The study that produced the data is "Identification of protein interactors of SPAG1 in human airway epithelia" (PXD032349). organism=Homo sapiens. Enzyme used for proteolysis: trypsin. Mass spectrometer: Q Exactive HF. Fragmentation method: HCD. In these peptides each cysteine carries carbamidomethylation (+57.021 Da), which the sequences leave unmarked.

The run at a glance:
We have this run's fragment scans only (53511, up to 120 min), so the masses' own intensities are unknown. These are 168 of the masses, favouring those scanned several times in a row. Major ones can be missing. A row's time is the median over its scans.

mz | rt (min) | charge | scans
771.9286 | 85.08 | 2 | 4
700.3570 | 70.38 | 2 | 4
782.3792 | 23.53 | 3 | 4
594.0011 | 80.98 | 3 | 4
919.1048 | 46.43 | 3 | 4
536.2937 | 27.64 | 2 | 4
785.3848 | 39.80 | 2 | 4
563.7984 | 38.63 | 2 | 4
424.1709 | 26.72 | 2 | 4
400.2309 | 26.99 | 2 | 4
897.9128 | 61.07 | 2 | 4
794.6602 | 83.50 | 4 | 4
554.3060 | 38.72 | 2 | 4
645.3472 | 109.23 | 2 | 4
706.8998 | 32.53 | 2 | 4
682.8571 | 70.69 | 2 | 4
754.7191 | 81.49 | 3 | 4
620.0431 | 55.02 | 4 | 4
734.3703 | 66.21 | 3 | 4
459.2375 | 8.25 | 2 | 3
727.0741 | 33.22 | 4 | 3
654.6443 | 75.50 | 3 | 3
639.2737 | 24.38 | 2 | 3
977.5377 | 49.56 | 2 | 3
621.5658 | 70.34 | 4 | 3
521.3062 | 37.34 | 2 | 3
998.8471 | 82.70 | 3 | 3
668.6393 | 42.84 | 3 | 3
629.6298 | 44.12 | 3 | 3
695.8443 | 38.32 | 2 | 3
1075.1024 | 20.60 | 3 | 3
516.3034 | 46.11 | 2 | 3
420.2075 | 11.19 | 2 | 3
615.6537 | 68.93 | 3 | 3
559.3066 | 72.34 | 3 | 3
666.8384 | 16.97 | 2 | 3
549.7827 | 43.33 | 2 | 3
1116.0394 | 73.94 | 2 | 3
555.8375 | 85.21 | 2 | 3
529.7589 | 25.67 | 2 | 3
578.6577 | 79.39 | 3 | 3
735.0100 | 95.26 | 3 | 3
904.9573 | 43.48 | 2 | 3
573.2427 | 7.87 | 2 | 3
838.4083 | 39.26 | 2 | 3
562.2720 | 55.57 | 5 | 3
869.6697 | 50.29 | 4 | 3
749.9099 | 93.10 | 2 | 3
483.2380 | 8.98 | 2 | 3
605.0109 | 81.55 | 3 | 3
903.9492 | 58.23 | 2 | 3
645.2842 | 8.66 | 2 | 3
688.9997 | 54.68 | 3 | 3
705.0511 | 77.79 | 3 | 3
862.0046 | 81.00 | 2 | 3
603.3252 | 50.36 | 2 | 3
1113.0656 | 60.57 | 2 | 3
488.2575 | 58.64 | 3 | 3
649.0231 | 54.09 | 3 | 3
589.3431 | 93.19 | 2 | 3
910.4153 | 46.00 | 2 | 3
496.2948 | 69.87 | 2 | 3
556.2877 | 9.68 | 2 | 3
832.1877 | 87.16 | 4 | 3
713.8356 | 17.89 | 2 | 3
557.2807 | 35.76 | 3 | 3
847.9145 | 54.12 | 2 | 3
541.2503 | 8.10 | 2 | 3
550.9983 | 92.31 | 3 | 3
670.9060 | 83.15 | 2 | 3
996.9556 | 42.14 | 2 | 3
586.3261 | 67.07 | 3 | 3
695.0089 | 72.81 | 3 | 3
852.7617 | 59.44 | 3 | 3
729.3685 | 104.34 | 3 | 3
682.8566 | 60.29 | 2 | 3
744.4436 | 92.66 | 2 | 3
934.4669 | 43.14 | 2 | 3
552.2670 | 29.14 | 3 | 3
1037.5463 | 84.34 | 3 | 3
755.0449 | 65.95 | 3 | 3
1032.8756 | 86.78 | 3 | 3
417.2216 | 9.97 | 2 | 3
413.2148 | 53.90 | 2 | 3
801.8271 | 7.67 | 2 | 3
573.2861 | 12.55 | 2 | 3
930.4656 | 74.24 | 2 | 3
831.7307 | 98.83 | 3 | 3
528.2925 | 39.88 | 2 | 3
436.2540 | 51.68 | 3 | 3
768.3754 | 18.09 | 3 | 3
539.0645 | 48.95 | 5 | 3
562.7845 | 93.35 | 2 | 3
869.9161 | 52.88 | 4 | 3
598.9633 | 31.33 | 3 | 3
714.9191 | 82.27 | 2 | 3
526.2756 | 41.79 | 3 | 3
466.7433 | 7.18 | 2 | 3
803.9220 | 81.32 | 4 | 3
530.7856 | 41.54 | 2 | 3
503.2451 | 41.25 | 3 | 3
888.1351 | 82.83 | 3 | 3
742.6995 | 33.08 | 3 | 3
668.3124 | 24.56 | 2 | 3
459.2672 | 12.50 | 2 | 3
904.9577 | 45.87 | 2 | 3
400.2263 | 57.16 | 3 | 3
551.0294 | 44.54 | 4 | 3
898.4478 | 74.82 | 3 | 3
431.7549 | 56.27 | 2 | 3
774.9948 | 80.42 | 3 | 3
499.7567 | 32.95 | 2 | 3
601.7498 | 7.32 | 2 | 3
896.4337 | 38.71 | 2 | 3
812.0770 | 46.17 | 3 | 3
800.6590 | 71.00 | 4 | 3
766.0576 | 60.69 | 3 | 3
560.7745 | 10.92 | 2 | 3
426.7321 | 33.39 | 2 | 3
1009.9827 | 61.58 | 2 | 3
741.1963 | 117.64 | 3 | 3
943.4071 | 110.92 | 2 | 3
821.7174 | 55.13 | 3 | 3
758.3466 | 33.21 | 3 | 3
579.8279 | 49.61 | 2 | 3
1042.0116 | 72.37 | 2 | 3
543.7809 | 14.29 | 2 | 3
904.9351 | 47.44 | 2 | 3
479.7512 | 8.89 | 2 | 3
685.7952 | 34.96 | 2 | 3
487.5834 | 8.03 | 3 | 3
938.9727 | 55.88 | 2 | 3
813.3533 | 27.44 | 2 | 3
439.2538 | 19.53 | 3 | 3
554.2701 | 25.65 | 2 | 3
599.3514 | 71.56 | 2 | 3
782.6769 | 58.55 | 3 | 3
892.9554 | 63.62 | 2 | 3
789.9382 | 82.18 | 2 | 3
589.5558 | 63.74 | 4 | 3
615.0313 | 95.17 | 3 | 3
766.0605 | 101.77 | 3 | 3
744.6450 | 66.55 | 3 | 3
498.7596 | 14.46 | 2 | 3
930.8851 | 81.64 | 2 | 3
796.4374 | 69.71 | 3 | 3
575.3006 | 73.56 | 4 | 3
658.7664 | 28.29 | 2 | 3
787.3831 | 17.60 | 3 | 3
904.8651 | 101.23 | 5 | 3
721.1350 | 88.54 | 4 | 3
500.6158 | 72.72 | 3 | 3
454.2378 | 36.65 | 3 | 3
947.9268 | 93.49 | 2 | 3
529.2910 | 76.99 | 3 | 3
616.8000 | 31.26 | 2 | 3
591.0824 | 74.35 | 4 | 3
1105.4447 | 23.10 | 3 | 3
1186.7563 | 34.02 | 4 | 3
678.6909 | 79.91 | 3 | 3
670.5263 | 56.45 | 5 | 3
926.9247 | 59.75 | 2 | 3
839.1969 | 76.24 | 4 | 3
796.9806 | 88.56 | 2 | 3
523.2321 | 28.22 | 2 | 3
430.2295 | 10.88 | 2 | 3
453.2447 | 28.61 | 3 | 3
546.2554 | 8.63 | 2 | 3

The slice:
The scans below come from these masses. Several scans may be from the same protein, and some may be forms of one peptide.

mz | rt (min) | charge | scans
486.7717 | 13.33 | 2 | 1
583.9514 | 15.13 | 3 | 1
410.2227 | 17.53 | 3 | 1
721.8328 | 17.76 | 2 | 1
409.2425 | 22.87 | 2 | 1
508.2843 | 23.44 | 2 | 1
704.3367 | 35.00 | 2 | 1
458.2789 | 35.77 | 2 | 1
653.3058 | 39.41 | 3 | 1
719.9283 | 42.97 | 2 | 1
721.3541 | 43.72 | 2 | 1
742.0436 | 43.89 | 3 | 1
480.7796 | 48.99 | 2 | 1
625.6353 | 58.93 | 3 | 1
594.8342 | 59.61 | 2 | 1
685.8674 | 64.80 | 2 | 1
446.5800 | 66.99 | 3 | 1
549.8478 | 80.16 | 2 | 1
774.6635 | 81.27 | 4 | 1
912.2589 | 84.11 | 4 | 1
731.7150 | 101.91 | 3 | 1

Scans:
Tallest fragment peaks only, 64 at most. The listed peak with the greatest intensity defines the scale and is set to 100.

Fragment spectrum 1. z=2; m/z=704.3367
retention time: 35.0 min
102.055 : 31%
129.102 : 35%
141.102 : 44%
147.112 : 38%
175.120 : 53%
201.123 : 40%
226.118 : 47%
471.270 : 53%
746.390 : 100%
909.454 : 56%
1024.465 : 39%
Best candidate: APGSADYGFAPAAGR 0.90
Source protein: Uncharacterized protein C6orf132 (C6orf132, Q5T0Z8)
What each peak is:
| m/z | ion |
|---|---|
| 141.102 | a2 |
| 175.120 | y1 |
| 226.118 | b3 |
| 471.270 | y5 |
| 746.390 | y8 |
| 909.454 | y9 |
| 1024.465 | y10 |

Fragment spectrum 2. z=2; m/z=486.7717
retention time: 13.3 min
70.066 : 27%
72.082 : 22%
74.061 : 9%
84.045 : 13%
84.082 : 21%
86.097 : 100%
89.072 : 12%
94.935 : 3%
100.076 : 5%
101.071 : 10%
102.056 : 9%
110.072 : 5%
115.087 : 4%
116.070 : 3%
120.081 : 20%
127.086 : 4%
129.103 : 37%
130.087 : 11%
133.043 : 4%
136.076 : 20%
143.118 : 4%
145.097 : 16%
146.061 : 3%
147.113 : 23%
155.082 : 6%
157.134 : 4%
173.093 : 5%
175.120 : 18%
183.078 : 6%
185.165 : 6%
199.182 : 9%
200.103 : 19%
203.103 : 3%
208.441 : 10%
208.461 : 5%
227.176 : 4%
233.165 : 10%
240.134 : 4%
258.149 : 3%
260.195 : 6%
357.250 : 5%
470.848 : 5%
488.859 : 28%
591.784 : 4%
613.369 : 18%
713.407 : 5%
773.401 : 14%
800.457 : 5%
Best candidate: ATSGPTTPLK 0.99
Source protein: Uncharacterized protein C6orf132 (C6orf132, Q5T0Z8)
What each peak is:
| m/z | ion |
|---|---|
| 70.066 | imm P |
| 74.061 | imm T |
| 84.082 | imm K-NH3 |
| 86.097 | imm L/I |
| 129.103 | y1-H2O |
| 130.087 | y1-NH3 |
| 145.097 | a2 |
| 147.113 | y1 |
| 155.082 | b2-H2O |
| 173.093 | b2 |
| 260.195 | y2 |
| 357.250 | y3 |
| 713.407 | y7 |
| 800.457 | y8 |

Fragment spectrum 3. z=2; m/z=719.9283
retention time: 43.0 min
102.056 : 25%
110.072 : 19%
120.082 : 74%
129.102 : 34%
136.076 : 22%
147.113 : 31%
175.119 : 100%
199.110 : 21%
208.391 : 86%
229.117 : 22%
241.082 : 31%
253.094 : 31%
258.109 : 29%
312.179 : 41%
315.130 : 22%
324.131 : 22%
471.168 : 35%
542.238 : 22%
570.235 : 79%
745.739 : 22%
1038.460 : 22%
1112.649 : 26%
Best candidate: unassigned

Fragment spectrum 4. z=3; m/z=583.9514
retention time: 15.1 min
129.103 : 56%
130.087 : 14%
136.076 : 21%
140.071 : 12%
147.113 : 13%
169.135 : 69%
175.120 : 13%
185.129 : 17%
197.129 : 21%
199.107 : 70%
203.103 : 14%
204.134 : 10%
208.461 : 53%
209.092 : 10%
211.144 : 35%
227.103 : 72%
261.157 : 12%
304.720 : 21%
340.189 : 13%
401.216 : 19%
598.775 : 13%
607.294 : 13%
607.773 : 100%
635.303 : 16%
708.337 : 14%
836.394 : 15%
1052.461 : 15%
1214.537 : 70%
Best candidate: LPEPVPSGSNHSTGENK 0.90
Source protein: Serine/threonine-protein kinase MAK (MAK, P20794)
What each peak is:
| m/z | ion |
|---|---|
| 129.103 | y1-H2O |
| 130.087 | y1-NH3 |
| 147.113 | y1 |
| 211.144 | b2 |
| 261.157 | y2 |
| 340.189 | b3 |
| 598.775 | y12-H2O^2+ |
| 607.773 | y12^2+ |
| 635.303 | y6 |
| 1214.537 | y12 |

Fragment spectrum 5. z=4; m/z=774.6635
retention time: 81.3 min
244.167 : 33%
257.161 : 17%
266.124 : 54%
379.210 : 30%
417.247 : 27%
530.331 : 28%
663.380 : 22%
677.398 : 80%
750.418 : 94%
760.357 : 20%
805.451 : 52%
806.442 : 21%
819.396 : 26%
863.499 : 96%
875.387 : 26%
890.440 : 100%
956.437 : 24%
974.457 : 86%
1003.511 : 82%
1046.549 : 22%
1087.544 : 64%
Best candidate: HQLPLDDALLSFAHANCTLIISYQKPK at M+2 0.85; another sequence or form 0.15
Source protein: Protein DPCD (DPCD, Q9BVM2)
What each peak is:
| m/z | ion |
|---|---|
| 244.167 | y2 |
| 257.161 | int QK |
| 266.124 | b2 |
| 379.210 | b3 |
| 663.380 | y5 |
| 750.418 | y6 |
| 819.396 | b7 |
| 863.499 | y7 |
| 890.440 | b8 |
| 1003.511 | b9 |

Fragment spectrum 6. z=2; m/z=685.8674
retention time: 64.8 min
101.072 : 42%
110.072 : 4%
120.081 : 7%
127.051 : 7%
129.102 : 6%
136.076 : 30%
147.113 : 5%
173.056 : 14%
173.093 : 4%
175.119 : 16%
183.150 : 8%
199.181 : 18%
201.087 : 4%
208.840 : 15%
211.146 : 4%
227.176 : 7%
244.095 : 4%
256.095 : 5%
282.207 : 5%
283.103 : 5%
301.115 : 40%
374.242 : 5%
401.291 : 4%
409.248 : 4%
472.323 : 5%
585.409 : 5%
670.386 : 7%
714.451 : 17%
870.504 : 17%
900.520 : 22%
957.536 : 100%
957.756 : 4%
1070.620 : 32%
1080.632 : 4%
Best candidate: GDQLGGEELALLR 0.99
Source protein: Tumor necrosis factor alpha-induced protein 8-like protein 1 (TNFAIP8L1, Q8WVP5)
What each peak is:
| m/z | ion |
|---|---|
| 101.072 | imm Q |
| 173.056 | b2 |
| 175.119 | y1 |
| 199.181 | int LL-CO |
| 227.176 | int LL |
| 244.095 | int DQ |
| 283.103 | b3-H2O |
| 301.115 | b3 |
| 401.291 | y3 |
| 472.323 | y4 |
| 585.409 | y5 |
| 714.451 | y6 |
| 900.520 | y8 |
| 957.536 | y9 |
| 1070.620 | y10 |

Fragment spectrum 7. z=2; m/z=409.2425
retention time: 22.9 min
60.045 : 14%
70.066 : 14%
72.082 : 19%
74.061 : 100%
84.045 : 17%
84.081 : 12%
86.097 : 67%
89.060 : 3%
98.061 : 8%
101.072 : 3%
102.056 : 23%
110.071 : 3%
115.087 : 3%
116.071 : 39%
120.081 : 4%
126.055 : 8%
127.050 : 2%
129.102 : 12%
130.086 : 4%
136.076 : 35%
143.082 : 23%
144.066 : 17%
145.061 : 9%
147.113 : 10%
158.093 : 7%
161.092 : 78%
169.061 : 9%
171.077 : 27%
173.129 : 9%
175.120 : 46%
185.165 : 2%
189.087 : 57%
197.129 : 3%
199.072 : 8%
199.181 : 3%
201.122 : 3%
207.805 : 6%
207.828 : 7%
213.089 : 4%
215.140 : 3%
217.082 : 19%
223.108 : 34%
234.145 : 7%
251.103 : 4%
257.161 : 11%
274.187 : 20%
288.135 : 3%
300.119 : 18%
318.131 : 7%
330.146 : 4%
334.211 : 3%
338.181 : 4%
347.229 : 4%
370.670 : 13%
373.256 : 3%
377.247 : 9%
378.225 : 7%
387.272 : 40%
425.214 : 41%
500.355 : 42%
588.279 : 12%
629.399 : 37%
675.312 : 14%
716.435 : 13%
Best candidate: TSELLVR 0.99
Source protein: Protein DPCD (DPCD, Q9BVM2)
What each peak is:
| m/z | ion |
|---|---|
| 60.045 | imm S |
| 72.082 | imm V |
| 74.061 | a1 |
| 84.045 | imm E-H2O |
| 86.097 | imm L/I |
| 102.056 | imm E |
| 158.093 | y1-NH3 |
| 161.092 | a2 |
| 171.077 | b2-H2O |
| 175.120 | y1 |
| 189.087 | b2 |
| 199.072 | int SE-H2O |
| 217.082 | int SE |
| 257.161 | y2-NH3 |
| 274.187 | y2 |
| 300.119 | b3-H2O |
| 318.131 | b3 |
| 387.272 | y3 |
| 500.355 | y4 |
| 629.399 | y5 |
| 716.435 | y6 |

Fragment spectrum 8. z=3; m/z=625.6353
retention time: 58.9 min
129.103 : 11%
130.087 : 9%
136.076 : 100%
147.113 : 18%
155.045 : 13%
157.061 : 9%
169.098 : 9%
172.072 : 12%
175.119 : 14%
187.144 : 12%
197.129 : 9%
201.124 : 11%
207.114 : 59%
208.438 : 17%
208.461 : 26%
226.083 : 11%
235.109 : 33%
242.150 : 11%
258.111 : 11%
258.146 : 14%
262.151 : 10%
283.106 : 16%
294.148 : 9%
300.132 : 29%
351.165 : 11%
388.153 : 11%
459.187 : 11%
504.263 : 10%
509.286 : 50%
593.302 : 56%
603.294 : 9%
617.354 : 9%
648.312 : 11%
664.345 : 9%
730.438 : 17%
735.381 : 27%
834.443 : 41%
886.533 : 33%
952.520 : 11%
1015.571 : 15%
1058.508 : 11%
Best candidate: GNQLQEFAAM[Oxidation]LM[Oxidation]PHQK 0.90
Source protein: COP9 signalosome complex subunit 4 (COPS4, Q9BT78)
What each peak is:
| m/z | ion |
|---|---|
| 129.103 | y1-H2O |
| 130.087 | y1-NH3 |
| 147.113 | y1 |
| 155.045 | b2-NH3 |
| 172.072 | b2 |
| 258.146 | y2-NH3 |
| 283.106 | b3-NH3 |
| 300.132 | b3 |
| 509.286 | y4 |
| 603.294 | y10^2+ |
| 1058.508 | y9 |

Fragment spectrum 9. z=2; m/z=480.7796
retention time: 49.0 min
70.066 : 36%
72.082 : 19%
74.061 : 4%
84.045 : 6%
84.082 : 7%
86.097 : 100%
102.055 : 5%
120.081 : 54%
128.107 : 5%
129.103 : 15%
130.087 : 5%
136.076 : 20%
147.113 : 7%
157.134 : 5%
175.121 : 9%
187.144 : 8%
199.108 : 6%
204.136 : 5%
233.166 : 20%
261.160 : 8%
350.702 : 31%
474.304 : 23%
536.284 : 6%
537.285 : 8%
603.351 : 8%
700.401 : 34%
Best candidate: LFPESVIR 0.95
Source protein: Serine/threonine-protein kinase MAK (MAK, P20794)
What each peak is:
| m/z | ion |
|---|---|
| 70.066 | imm P |
| 72.082 | imm V |
| 84.045 | imm E-H2O |
| 86.097 | imm L/I |
| 102.055 | imm E |
| 120.081 | imm F |
| 175.121 | y1 |
| 233.166 | a2 |
| 261.160 | b2 |
| 350.702 | y6^2+ |
| 474.304 | y4 |
| 603.351 | y5 |
| 700.401 | y6 |

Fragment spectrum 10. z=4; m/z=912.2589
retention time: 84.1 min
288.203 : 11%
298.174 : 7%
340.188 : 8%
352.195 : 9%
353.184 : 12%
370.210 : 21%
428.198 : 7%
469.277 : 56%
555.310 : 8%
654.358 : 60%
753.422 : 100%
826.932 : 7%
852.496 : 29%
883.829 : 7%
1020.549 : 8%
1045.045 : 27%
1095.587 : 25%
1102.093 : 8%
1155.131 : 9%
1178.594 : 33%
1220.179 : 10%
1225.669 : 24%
Best candidate: QLQPLESKPSLVEVEPKPLPDIIDQVVGQPQPK 0.60; another sequence or form 0.40
Source protein: Serine/threonine-protein kinase MAK (MAK, P20794), if the peptide is right
What each peak is:
| m/z | ion |
|---|---|
| 298.174 | int PSL |
| 340.188 | int PLE |
| 352.195 | b3-H2O |
| 353.184 | b3-NH3 |
| 370.210 | b3 |
| 469.277 | y4 |
| 654.358 | y6 |
| 753.422 | y7 |
| 852.496 | y8 |
| 1095.587 | y10 |
| 1155.131 | y21-NH3^2+ |

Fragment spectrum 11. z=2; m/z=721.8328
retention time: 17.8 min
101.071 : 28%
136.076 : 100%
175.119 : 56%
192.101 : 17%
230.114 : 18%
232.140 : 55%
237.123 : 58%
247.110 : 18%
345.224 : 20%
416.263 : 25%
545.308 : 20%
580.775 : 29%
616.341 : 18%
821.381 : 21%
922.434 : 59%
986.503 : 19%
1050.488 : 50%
Best candidate: YTQQTM[Oxidation]EEALGR 0.99
Source protein: von Willebrand factor A domain-containing protein 5A (VWA5A, O00534)
What each peak is:
| m/z | ion |
|---|---|
| 101.071 | imm Q |
| 136.076 | imm Y |
| 175.119 | y1 |
| 230.114 | int TQ |
| 232.140 | y2 |
| 237.123 | a2 |
| 247.110 | b2-H2O |
| 345.224 | y3 |
| 416.263 | y4 |
| 545.308 | y5 |
| 580.775 | y10-H2O^2+ |
| 821.381 | y7 |
| 922.434 | y8 |
| 1050.488 | y9 |

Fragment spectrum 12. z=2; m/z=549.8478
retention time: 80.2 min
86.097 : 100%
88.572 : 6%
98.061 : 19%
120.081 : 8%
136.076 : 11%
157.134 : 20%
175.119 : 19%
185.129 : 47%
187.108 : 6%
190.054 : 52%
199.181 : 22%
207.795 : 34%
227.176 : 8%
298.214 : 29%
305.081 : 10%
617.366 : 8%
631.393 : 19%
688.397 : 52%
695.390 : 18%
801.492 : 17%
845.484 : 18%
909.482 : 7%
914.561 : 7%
Best candidate: LALIATILDR 0.99
Source protein: Coiled-coil domain-containing protein 40 (CCDC40, Q4G0X9)
What each peak is:
| m/z | ion |
|---|---|
| 86.097 | imm L/I |
| 157.134 | a2 |
| 175.119 | y1 |
| 185.129 | b2 |
| 199.181 | int LI-CO |
| 227.176 | int LI |
| 298.214 | b3 |
| 617.366 | y5 |
| 688.397 | y6 |
| 801.492 | y7 |
| 914.561 | y8 |

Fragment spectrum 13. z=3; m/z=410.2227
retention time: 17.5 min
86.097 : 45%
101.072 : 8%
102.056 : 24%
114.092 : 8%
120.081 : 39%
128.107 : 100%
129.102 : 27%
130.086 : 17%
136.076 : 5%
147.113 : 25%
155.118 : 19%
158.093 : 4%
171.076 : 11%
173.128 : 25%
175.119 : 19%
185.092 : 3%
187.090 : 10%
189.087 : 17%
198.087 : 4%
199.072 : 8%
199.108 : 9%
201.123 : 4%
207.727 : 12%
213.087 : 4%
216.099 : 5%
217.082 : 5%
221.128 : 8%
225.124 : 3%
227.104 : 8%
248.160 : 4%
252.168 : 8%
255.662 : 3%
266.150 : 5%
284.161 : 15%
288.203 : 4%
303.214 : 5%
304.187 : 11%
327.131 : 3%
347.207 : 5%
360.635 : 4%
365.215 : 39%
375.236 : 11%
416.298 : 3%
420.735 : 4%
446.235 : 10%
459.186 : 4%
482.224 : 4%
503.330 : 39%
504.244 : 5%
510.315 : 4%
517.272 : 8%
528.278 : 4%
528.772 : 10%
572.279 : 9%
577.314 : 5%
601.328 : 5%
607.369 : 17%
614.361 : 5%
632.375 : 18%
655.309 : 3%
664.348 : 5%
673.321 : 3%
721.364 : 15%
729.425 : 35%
Best candidate: [Gln->pyro-Glu]-QILSADDKTVR 0.95
Source protein: Serine-threonine kinase receptor-associated protein (STRAP, Q9Y3F4)
What each peak is:
| m/z | ion |
|---|---|
| 86.097 | imm L/I |
| 101.072 | imm Q |
| 158.093 | y1-NH3 |
| 175.119 | y1 |
| 225.124 | b2 |
| 252.168 | y4^2+ |
| 375.236 | y3 |
| 446.235 | y8^2+ |
| 503.330 | y4 |
| 601.328 | y5-NH3 |

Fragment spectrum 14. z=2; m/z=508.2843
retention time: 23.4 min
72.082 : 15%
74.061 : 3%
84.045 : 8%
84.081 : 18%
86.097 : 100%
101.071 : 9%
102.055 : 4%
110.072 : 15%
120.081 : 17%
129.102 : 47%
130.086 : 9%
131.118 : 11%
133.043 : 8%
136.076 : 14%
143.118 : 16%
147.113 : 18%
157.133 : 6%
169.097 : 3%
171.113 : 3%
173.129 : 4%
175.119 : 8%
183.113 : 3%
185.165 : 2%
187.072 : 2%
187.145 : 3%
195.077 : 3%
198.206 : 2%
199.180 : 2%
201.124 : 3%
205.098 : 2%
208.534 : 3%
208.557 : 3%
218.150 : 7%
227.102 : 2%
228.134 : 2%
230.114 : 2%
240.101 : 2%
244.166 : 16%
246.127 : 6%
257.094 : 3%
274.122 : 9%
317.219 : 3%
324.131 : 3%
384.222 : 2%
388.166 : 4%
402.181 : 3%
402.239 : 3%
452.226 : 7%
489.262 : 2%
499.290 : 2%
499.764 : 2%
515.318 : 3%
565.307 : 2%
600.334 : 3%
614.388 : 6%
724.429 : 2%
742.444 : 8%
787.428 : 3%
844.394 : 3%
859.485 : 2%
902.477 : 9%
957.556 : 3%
Best candidate: ICQVLGTPK 0.99
Source protein: Serine/threonine-protein kinase MAK (MAK, P20794) (or a close relative)
What each peak is:
| m/z | ion |
|---|---|
| 72.082 | imm V |
| 74.061 | imm T |
| 84.045 | imm Q-NH3 |
| 84.081 | imm K-NH3 |
| 86.097 | imm L/I |
| 101.071 | imm Q |
| 129.102 | y1-H2O |
| 130.086 | y1-NH3 |
| 133.043 | imm C(cam) |
| 143.118 | int LG-CO |
| 147.113 | y1 |
| 171.113 | int LG |
| 228.134 | int QV |
| 244.166 | y2 |
| 246.127 | a2 |
| 274.122 | b2 |
| 384.222 | y4-H2O |
| 388.166 | int CQV |
| 402.181 | b3 |
| 402.239 | y4 |
| 515.318 | y5 |
| 614.388 | y6 |
| 724.429 | y7-H2O |
| 742.444 | y7 |
| 902.477 | y8 |

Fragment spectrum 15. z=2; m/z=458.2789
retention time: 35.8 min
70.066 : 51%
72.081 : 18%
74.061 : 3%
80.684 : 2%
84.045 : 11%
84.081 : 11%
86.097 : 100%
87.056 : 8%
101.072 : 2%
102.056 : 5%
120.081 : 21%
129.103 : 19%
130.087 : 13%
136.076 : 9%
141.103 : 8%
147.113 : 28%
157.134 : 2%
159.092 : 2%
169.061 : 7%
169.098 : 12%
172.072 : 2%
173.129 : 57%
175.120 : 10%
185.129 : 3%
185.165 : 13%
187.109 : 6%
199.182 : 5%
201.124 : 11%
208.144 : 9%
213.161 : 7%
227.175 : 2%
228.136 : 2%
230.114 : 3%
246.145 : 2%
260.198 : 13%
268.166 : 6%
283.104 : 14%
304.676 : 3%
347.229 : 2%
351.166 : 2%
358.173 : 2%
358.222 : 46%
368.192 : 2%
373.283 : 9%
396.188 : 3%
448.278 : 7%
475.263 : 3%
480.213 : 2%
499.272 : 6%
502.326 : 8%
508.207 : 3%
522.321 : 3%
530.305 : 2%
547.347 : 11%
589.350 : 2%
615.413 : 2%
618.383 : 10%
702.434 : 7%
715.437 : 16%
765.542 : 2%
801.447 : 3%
Best candidate: SLPAVTSLK 0.99
Source protein: Serine/threonine-protein kinase MAK (MAK, P20794)
What each peak is:
| m/z | ion |
|---|---|
| 70.066 | imm P |
| 72.081 | imm V |
| 74.061 | imm T |
| 84.081 | imm K-NH3 |
| 86.097 | imm L/I |
| 129.103 | y1-H2O |
| 130.087 | y1-NH3 |
| 141.103 | int PA-CO |
| 147.113 | y1 |
| 169.098 | int PA |
| 173.129 | a2 |
| 201.124 | b2 |
| 260.198 | y2 |
| 268.166 | int PAV |
| 347.229 | y3 |
| 358.222 | y7^2+ |
| 448.278 | y4 |
| 547.347 | y5 |
| 618.383 | y6 |
| 715.437 | y7 |

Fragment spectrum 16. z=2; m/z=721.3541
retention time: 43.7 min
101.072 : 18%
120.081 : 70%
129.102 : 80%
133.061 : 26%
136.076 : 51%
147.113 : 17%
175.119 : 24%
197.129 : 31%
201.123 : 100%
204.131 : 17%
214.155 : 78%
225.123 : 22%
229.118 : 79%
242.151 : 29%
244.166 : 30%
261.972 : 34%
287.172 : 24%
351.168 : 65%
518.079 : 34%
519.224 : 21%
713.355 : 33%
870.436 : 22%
Best candidate: QLGDGTYGSVLM[Oxidation]GK 0.80; another sequence or form 0.20
Source protein: Serine/threonine-protein kinase MAK (MAK, P20794), if the peptide is right
What each peak is:
| m/z | ion |
|---|---|
| 101.072 | a1 |
| 129.102 | y1-H2O |
| 136.076 | imm Y |
| 147.113 | y1 |
| 204.131 | y2 |
| 214.155 | a2 |
| 225.123 | b2-NH3 |
| 242.151 | b2 |
| 287.172 | y3-CH4SO |
| 351.168 | y3 |
| 870.436 | y8 |

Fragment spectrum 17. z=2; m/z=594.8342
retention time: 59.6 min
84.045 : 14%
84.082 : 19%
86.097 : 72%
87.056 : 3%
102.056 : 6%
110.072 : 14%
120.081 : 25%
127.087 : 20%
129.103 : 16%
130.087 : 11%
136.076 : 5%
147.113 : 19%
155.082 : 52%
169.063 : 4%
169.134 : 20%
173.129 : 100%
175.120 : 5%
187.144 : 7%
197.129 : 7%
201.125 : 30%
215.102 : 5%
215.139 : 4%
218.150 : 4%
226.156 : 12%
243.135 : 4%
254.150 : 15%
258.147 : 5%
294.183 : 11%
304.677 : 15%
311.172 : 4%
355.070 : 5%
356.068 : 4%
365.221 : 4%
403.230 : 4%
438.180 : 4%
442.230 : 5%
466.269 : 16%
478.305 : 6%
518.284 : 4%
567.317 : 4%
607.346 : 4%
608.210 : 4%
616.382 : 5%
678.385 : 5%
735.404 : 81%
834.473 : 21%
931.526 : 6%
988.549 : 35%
Best candidate: SLGPVGAELAFK 0.99
Source protein: Serine/threonine-protein kinase MAK (MAK, P20794)
What each peak is:
| m/z | ion |
|---|---|
| 84.045 | imm E-H2O |
| 84.082 | imm K-NH3 |
| 86.097 | imm L/I |
| 102.056 | imm E |
| 120.081 | imm F |
| 127.087 | int GP-CO |
| 129.103 | y1-H2O |
| 130.087 | y1-NH3 |
| 147.113 | y1 |
| 155.082 | int GP |
| 169.134 | int PV-CO |
| 173.129 | a2 |
| 197.129 | int PV |
| 201.125 | b2 |
| 215.139 | int EL-CO |
| 243.135 | int EL |
| 254.150 | int GPV |
| 258.147 | b3 |
| 294.183 | y2 |
| 311.172 | int GPVG |
| 365.221 | y3 |
| 466.269 | y9^2+ |
| 478.305 | y4 |
| 567.317 | int PVGAEL |
| 607.346 | y5 |
| 678.385 | y6 |
| 735.404 | y7 |
| 834.473 | y8 |
| 931.526 | y9 |
| 988.549 | y10 |

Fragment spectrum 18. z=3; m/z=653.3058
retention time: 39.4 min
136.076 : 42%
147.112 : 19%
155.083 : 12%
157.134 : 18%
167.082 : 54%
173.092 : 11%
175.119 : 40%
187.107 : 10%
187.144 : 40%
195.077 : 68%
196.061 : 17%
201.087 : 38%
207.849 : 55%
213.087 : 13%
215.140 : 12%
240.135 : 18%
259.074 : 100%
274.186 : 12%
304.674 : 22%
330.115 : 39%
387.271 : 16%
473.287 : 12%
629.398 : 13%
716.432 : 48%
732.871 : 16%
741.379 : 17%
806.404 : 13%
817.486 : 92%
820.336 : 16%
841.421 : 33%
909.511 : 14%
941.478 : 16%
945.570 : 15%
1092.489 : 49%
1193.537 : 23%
Against scan 7, the neutral mass is about 1140.43 Da heavier. Shared peaks include that scan's y1, y2, y3, y5 and y6.
Best candidate: EM[Oxidation]AEEYDEKTSELLVR 0.99
Source protein: Protein DPCD (DPCD, Q9BVM2)
What each peak is:
| m/z | ion |
|---|---|
| 136.076 | imm Y |
| 173.092 | int AE-CO |
| 175.119 | y1 |
| 201.087 | int AE |
| 213.087 | b2-CH4SO |
| 259.074 | b2-H2O |
| 274.186 | y2 |
| 330.115 | b3-H2O |
| 387.271 | y3 |
| 473.287 | y8^2+ |
| 629.398 | y5 |
| 716.432 | y6 |
| 732.871 | y12-NH3^2+ |
| 741.379 | y12^2+ |
| 817.486 | y7 |
| 841.421 | y14^2+ |
| 945.570 | y8 |

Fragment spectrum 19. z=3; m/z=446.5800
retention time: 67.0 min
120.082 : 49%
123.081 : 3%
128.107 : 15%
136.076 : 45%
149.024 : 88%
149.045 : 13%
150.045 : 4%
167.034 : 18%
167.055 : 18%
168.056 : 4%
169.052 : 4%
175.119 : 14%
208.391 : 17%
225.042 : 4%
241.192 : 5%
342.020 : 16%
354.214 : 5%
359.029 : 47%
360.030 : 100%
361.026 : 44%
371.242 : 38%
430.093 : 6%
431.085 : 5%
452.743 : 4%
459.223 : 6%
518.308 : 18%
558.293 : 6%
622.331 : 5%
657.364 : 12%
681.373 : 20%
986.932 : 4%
Best candidate: PPYTVVYFPVR 0.99
Source protein: Glutathione S-transferase P (GSTP1, P09211)
What each peak is:
| m/z | ion |
|---|---|
| 120.082 | imm F |
| 136.076 | imm Y |
| 175.119 | y1 |
| 354.214 | y3-NH3 |
| 371.242 | y3 |
| 459.223 | b4 |
| 518.308 | y4 |
| 558.293 | b5 |
| 657.364 | b6 |
| 681.373 | y5 |

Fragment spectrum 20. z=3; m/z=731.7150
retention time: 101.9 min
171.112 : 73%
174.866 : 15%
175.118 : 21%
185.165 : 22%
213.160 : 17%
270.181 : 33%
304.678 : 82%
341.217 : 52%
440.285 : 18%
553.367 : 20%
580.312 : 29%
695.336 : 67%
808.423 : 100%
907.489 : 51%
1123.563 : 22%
Best candidate: AVVAVLVDDTSSEVLDELYR 0.99
Source protein: Tumor necrosis factor alpha-induced protein 8-like protein 1 (TNFAIP8L1, Q8WVP5)
What each peak is:
| m/z | ion |
|---|---|
| 171.112 | b2 |
| 175.118 | y1 |
| 185.165 | int VL-CO |
| 213.160 | int VL |
| 270.181 | b3 |
| 341.217 | b4 |
| 440.285 | b5 |
| 553.367 | b6 |
| 580.312 | y4 |
| 695.336 | y5 |
| 808.423 | y6 |
| 907.489 | y7 |
| 1123.563 | y9 |

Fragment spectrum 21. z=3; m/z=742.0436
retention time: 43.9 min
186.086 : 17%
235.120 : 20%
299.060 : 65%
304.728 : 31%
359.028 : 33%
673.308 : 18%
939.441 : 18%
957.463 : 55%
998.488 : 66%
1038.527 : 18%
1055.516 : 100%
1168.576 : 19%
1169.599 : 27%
Best candidate: HPYFQVGQVLGPSSNHLESK 0.90
Source protein: Serine/threonine-protein kinase MAK (MAK, P20794)
What each peak is:
| m/z | ion |
|---|---|
| 186.086 | int GQ |
| 235.120 | b2 |
| 673.308 | b5 |
| 939.441 | b8-H2O |
| 957.463 | b8 |
| 998.488 | y9 |
| 1038.527 | b9-H2O |
| 1055.516 | y10 |
| 1168.576 | y11 |
| 1169.599 | b10 |

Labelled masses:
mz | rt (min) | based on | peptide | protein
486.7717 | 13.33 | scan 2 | ATSGPTTPLK | C6orf132
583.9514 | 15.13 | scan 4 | LPEPVPSGSNHSTGENK | MAK
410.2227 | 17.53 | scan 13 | [Gln->pyro-Glu]-QILSADDKTVR | STRAP
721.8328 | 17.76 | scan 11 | YTQQTM[Oxidation]EEALGR | VWA5A
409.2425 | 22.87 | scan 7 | TSELLVR | DPCD
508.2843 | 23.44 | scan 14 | ICQVLGTPK | MAK (or a close relative)
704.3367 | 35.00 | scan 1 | APGSADYGFAPAAGR | C6orf132
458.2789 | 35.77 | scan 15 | SLPAVTSLK | MAK
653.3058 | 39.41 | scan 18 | EM[Oxidation]AEEYDEKTSELLVR | DPCD
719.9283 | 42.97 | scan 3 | unassigned | -
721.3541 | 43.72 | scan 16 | QLGDGTYGSVLM[Oxidation]GK (uncertain) | MAK, if the peptide is right
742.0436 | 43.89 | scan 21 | HPYFQVGQVLGPSSNHLESK | MAK
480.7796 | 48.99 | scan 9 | LFPESVIR | MAK
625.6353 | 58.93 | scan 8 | GNQLQEFAAM[Oxidation]LM[Oxidation]PHQK | COPS4
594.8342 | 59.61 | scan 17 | SLGPVGAELAFK | MAK
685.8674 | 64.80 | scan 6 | GDQLGGEELALLR | TNFAIP8L1
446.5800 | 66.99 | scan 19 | PPYTVVYFPVR | GSTP1
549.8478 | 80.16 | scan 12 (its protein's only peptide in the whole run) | LALIATILDR | CCDC40 (rests on one peptide)
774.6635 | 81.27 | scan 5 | HQLPLDDALLSFAHANCTLIISYQKPK at M+2 | DPCD
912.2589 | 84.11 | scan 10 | QLQPLESKPSLVEVEPKPLPDIIDQVVGQPQPK (uncertain) | MAK, if the peptide is right
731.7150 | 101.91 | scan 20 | AVVAVLVDDTSSEVLDELYR | TNFAIP8L1

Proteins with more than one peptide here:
- Scans 1 and 2: 2 peptides of Uncharacterized protein C6orf132 (C6orf132, Q5T0Z8). These scans cover residues 675-684 and 1136-1150 of its 1188 residues.
- Scans 4, 9, 14, 15, 17 and 21: 6 peptides of Serine/threonine-protein kinase MAK (MAK, P20794). These scans cover residues 96-103, 212-220, 281-300, 440-465 and 517-528 of its 623 residues. 1 of the peptides could also come from a close relative. Scans 10 and 16 may belong here too.
- Scans 5, 7 and 18: 3 peptides of Protein DPCD (DPCD, Q9BVM2). These scans cover residues 35-50 and 148-174 of its 203 residues.
- Scans 6 and 20: 2 peptides of Tumor necrosis factor alpha-induced protein 8-like protein 1 (TNFAIP8L1, Q8WVP5). These scans cover residues 25-44 and 76-88 of its 186 residues.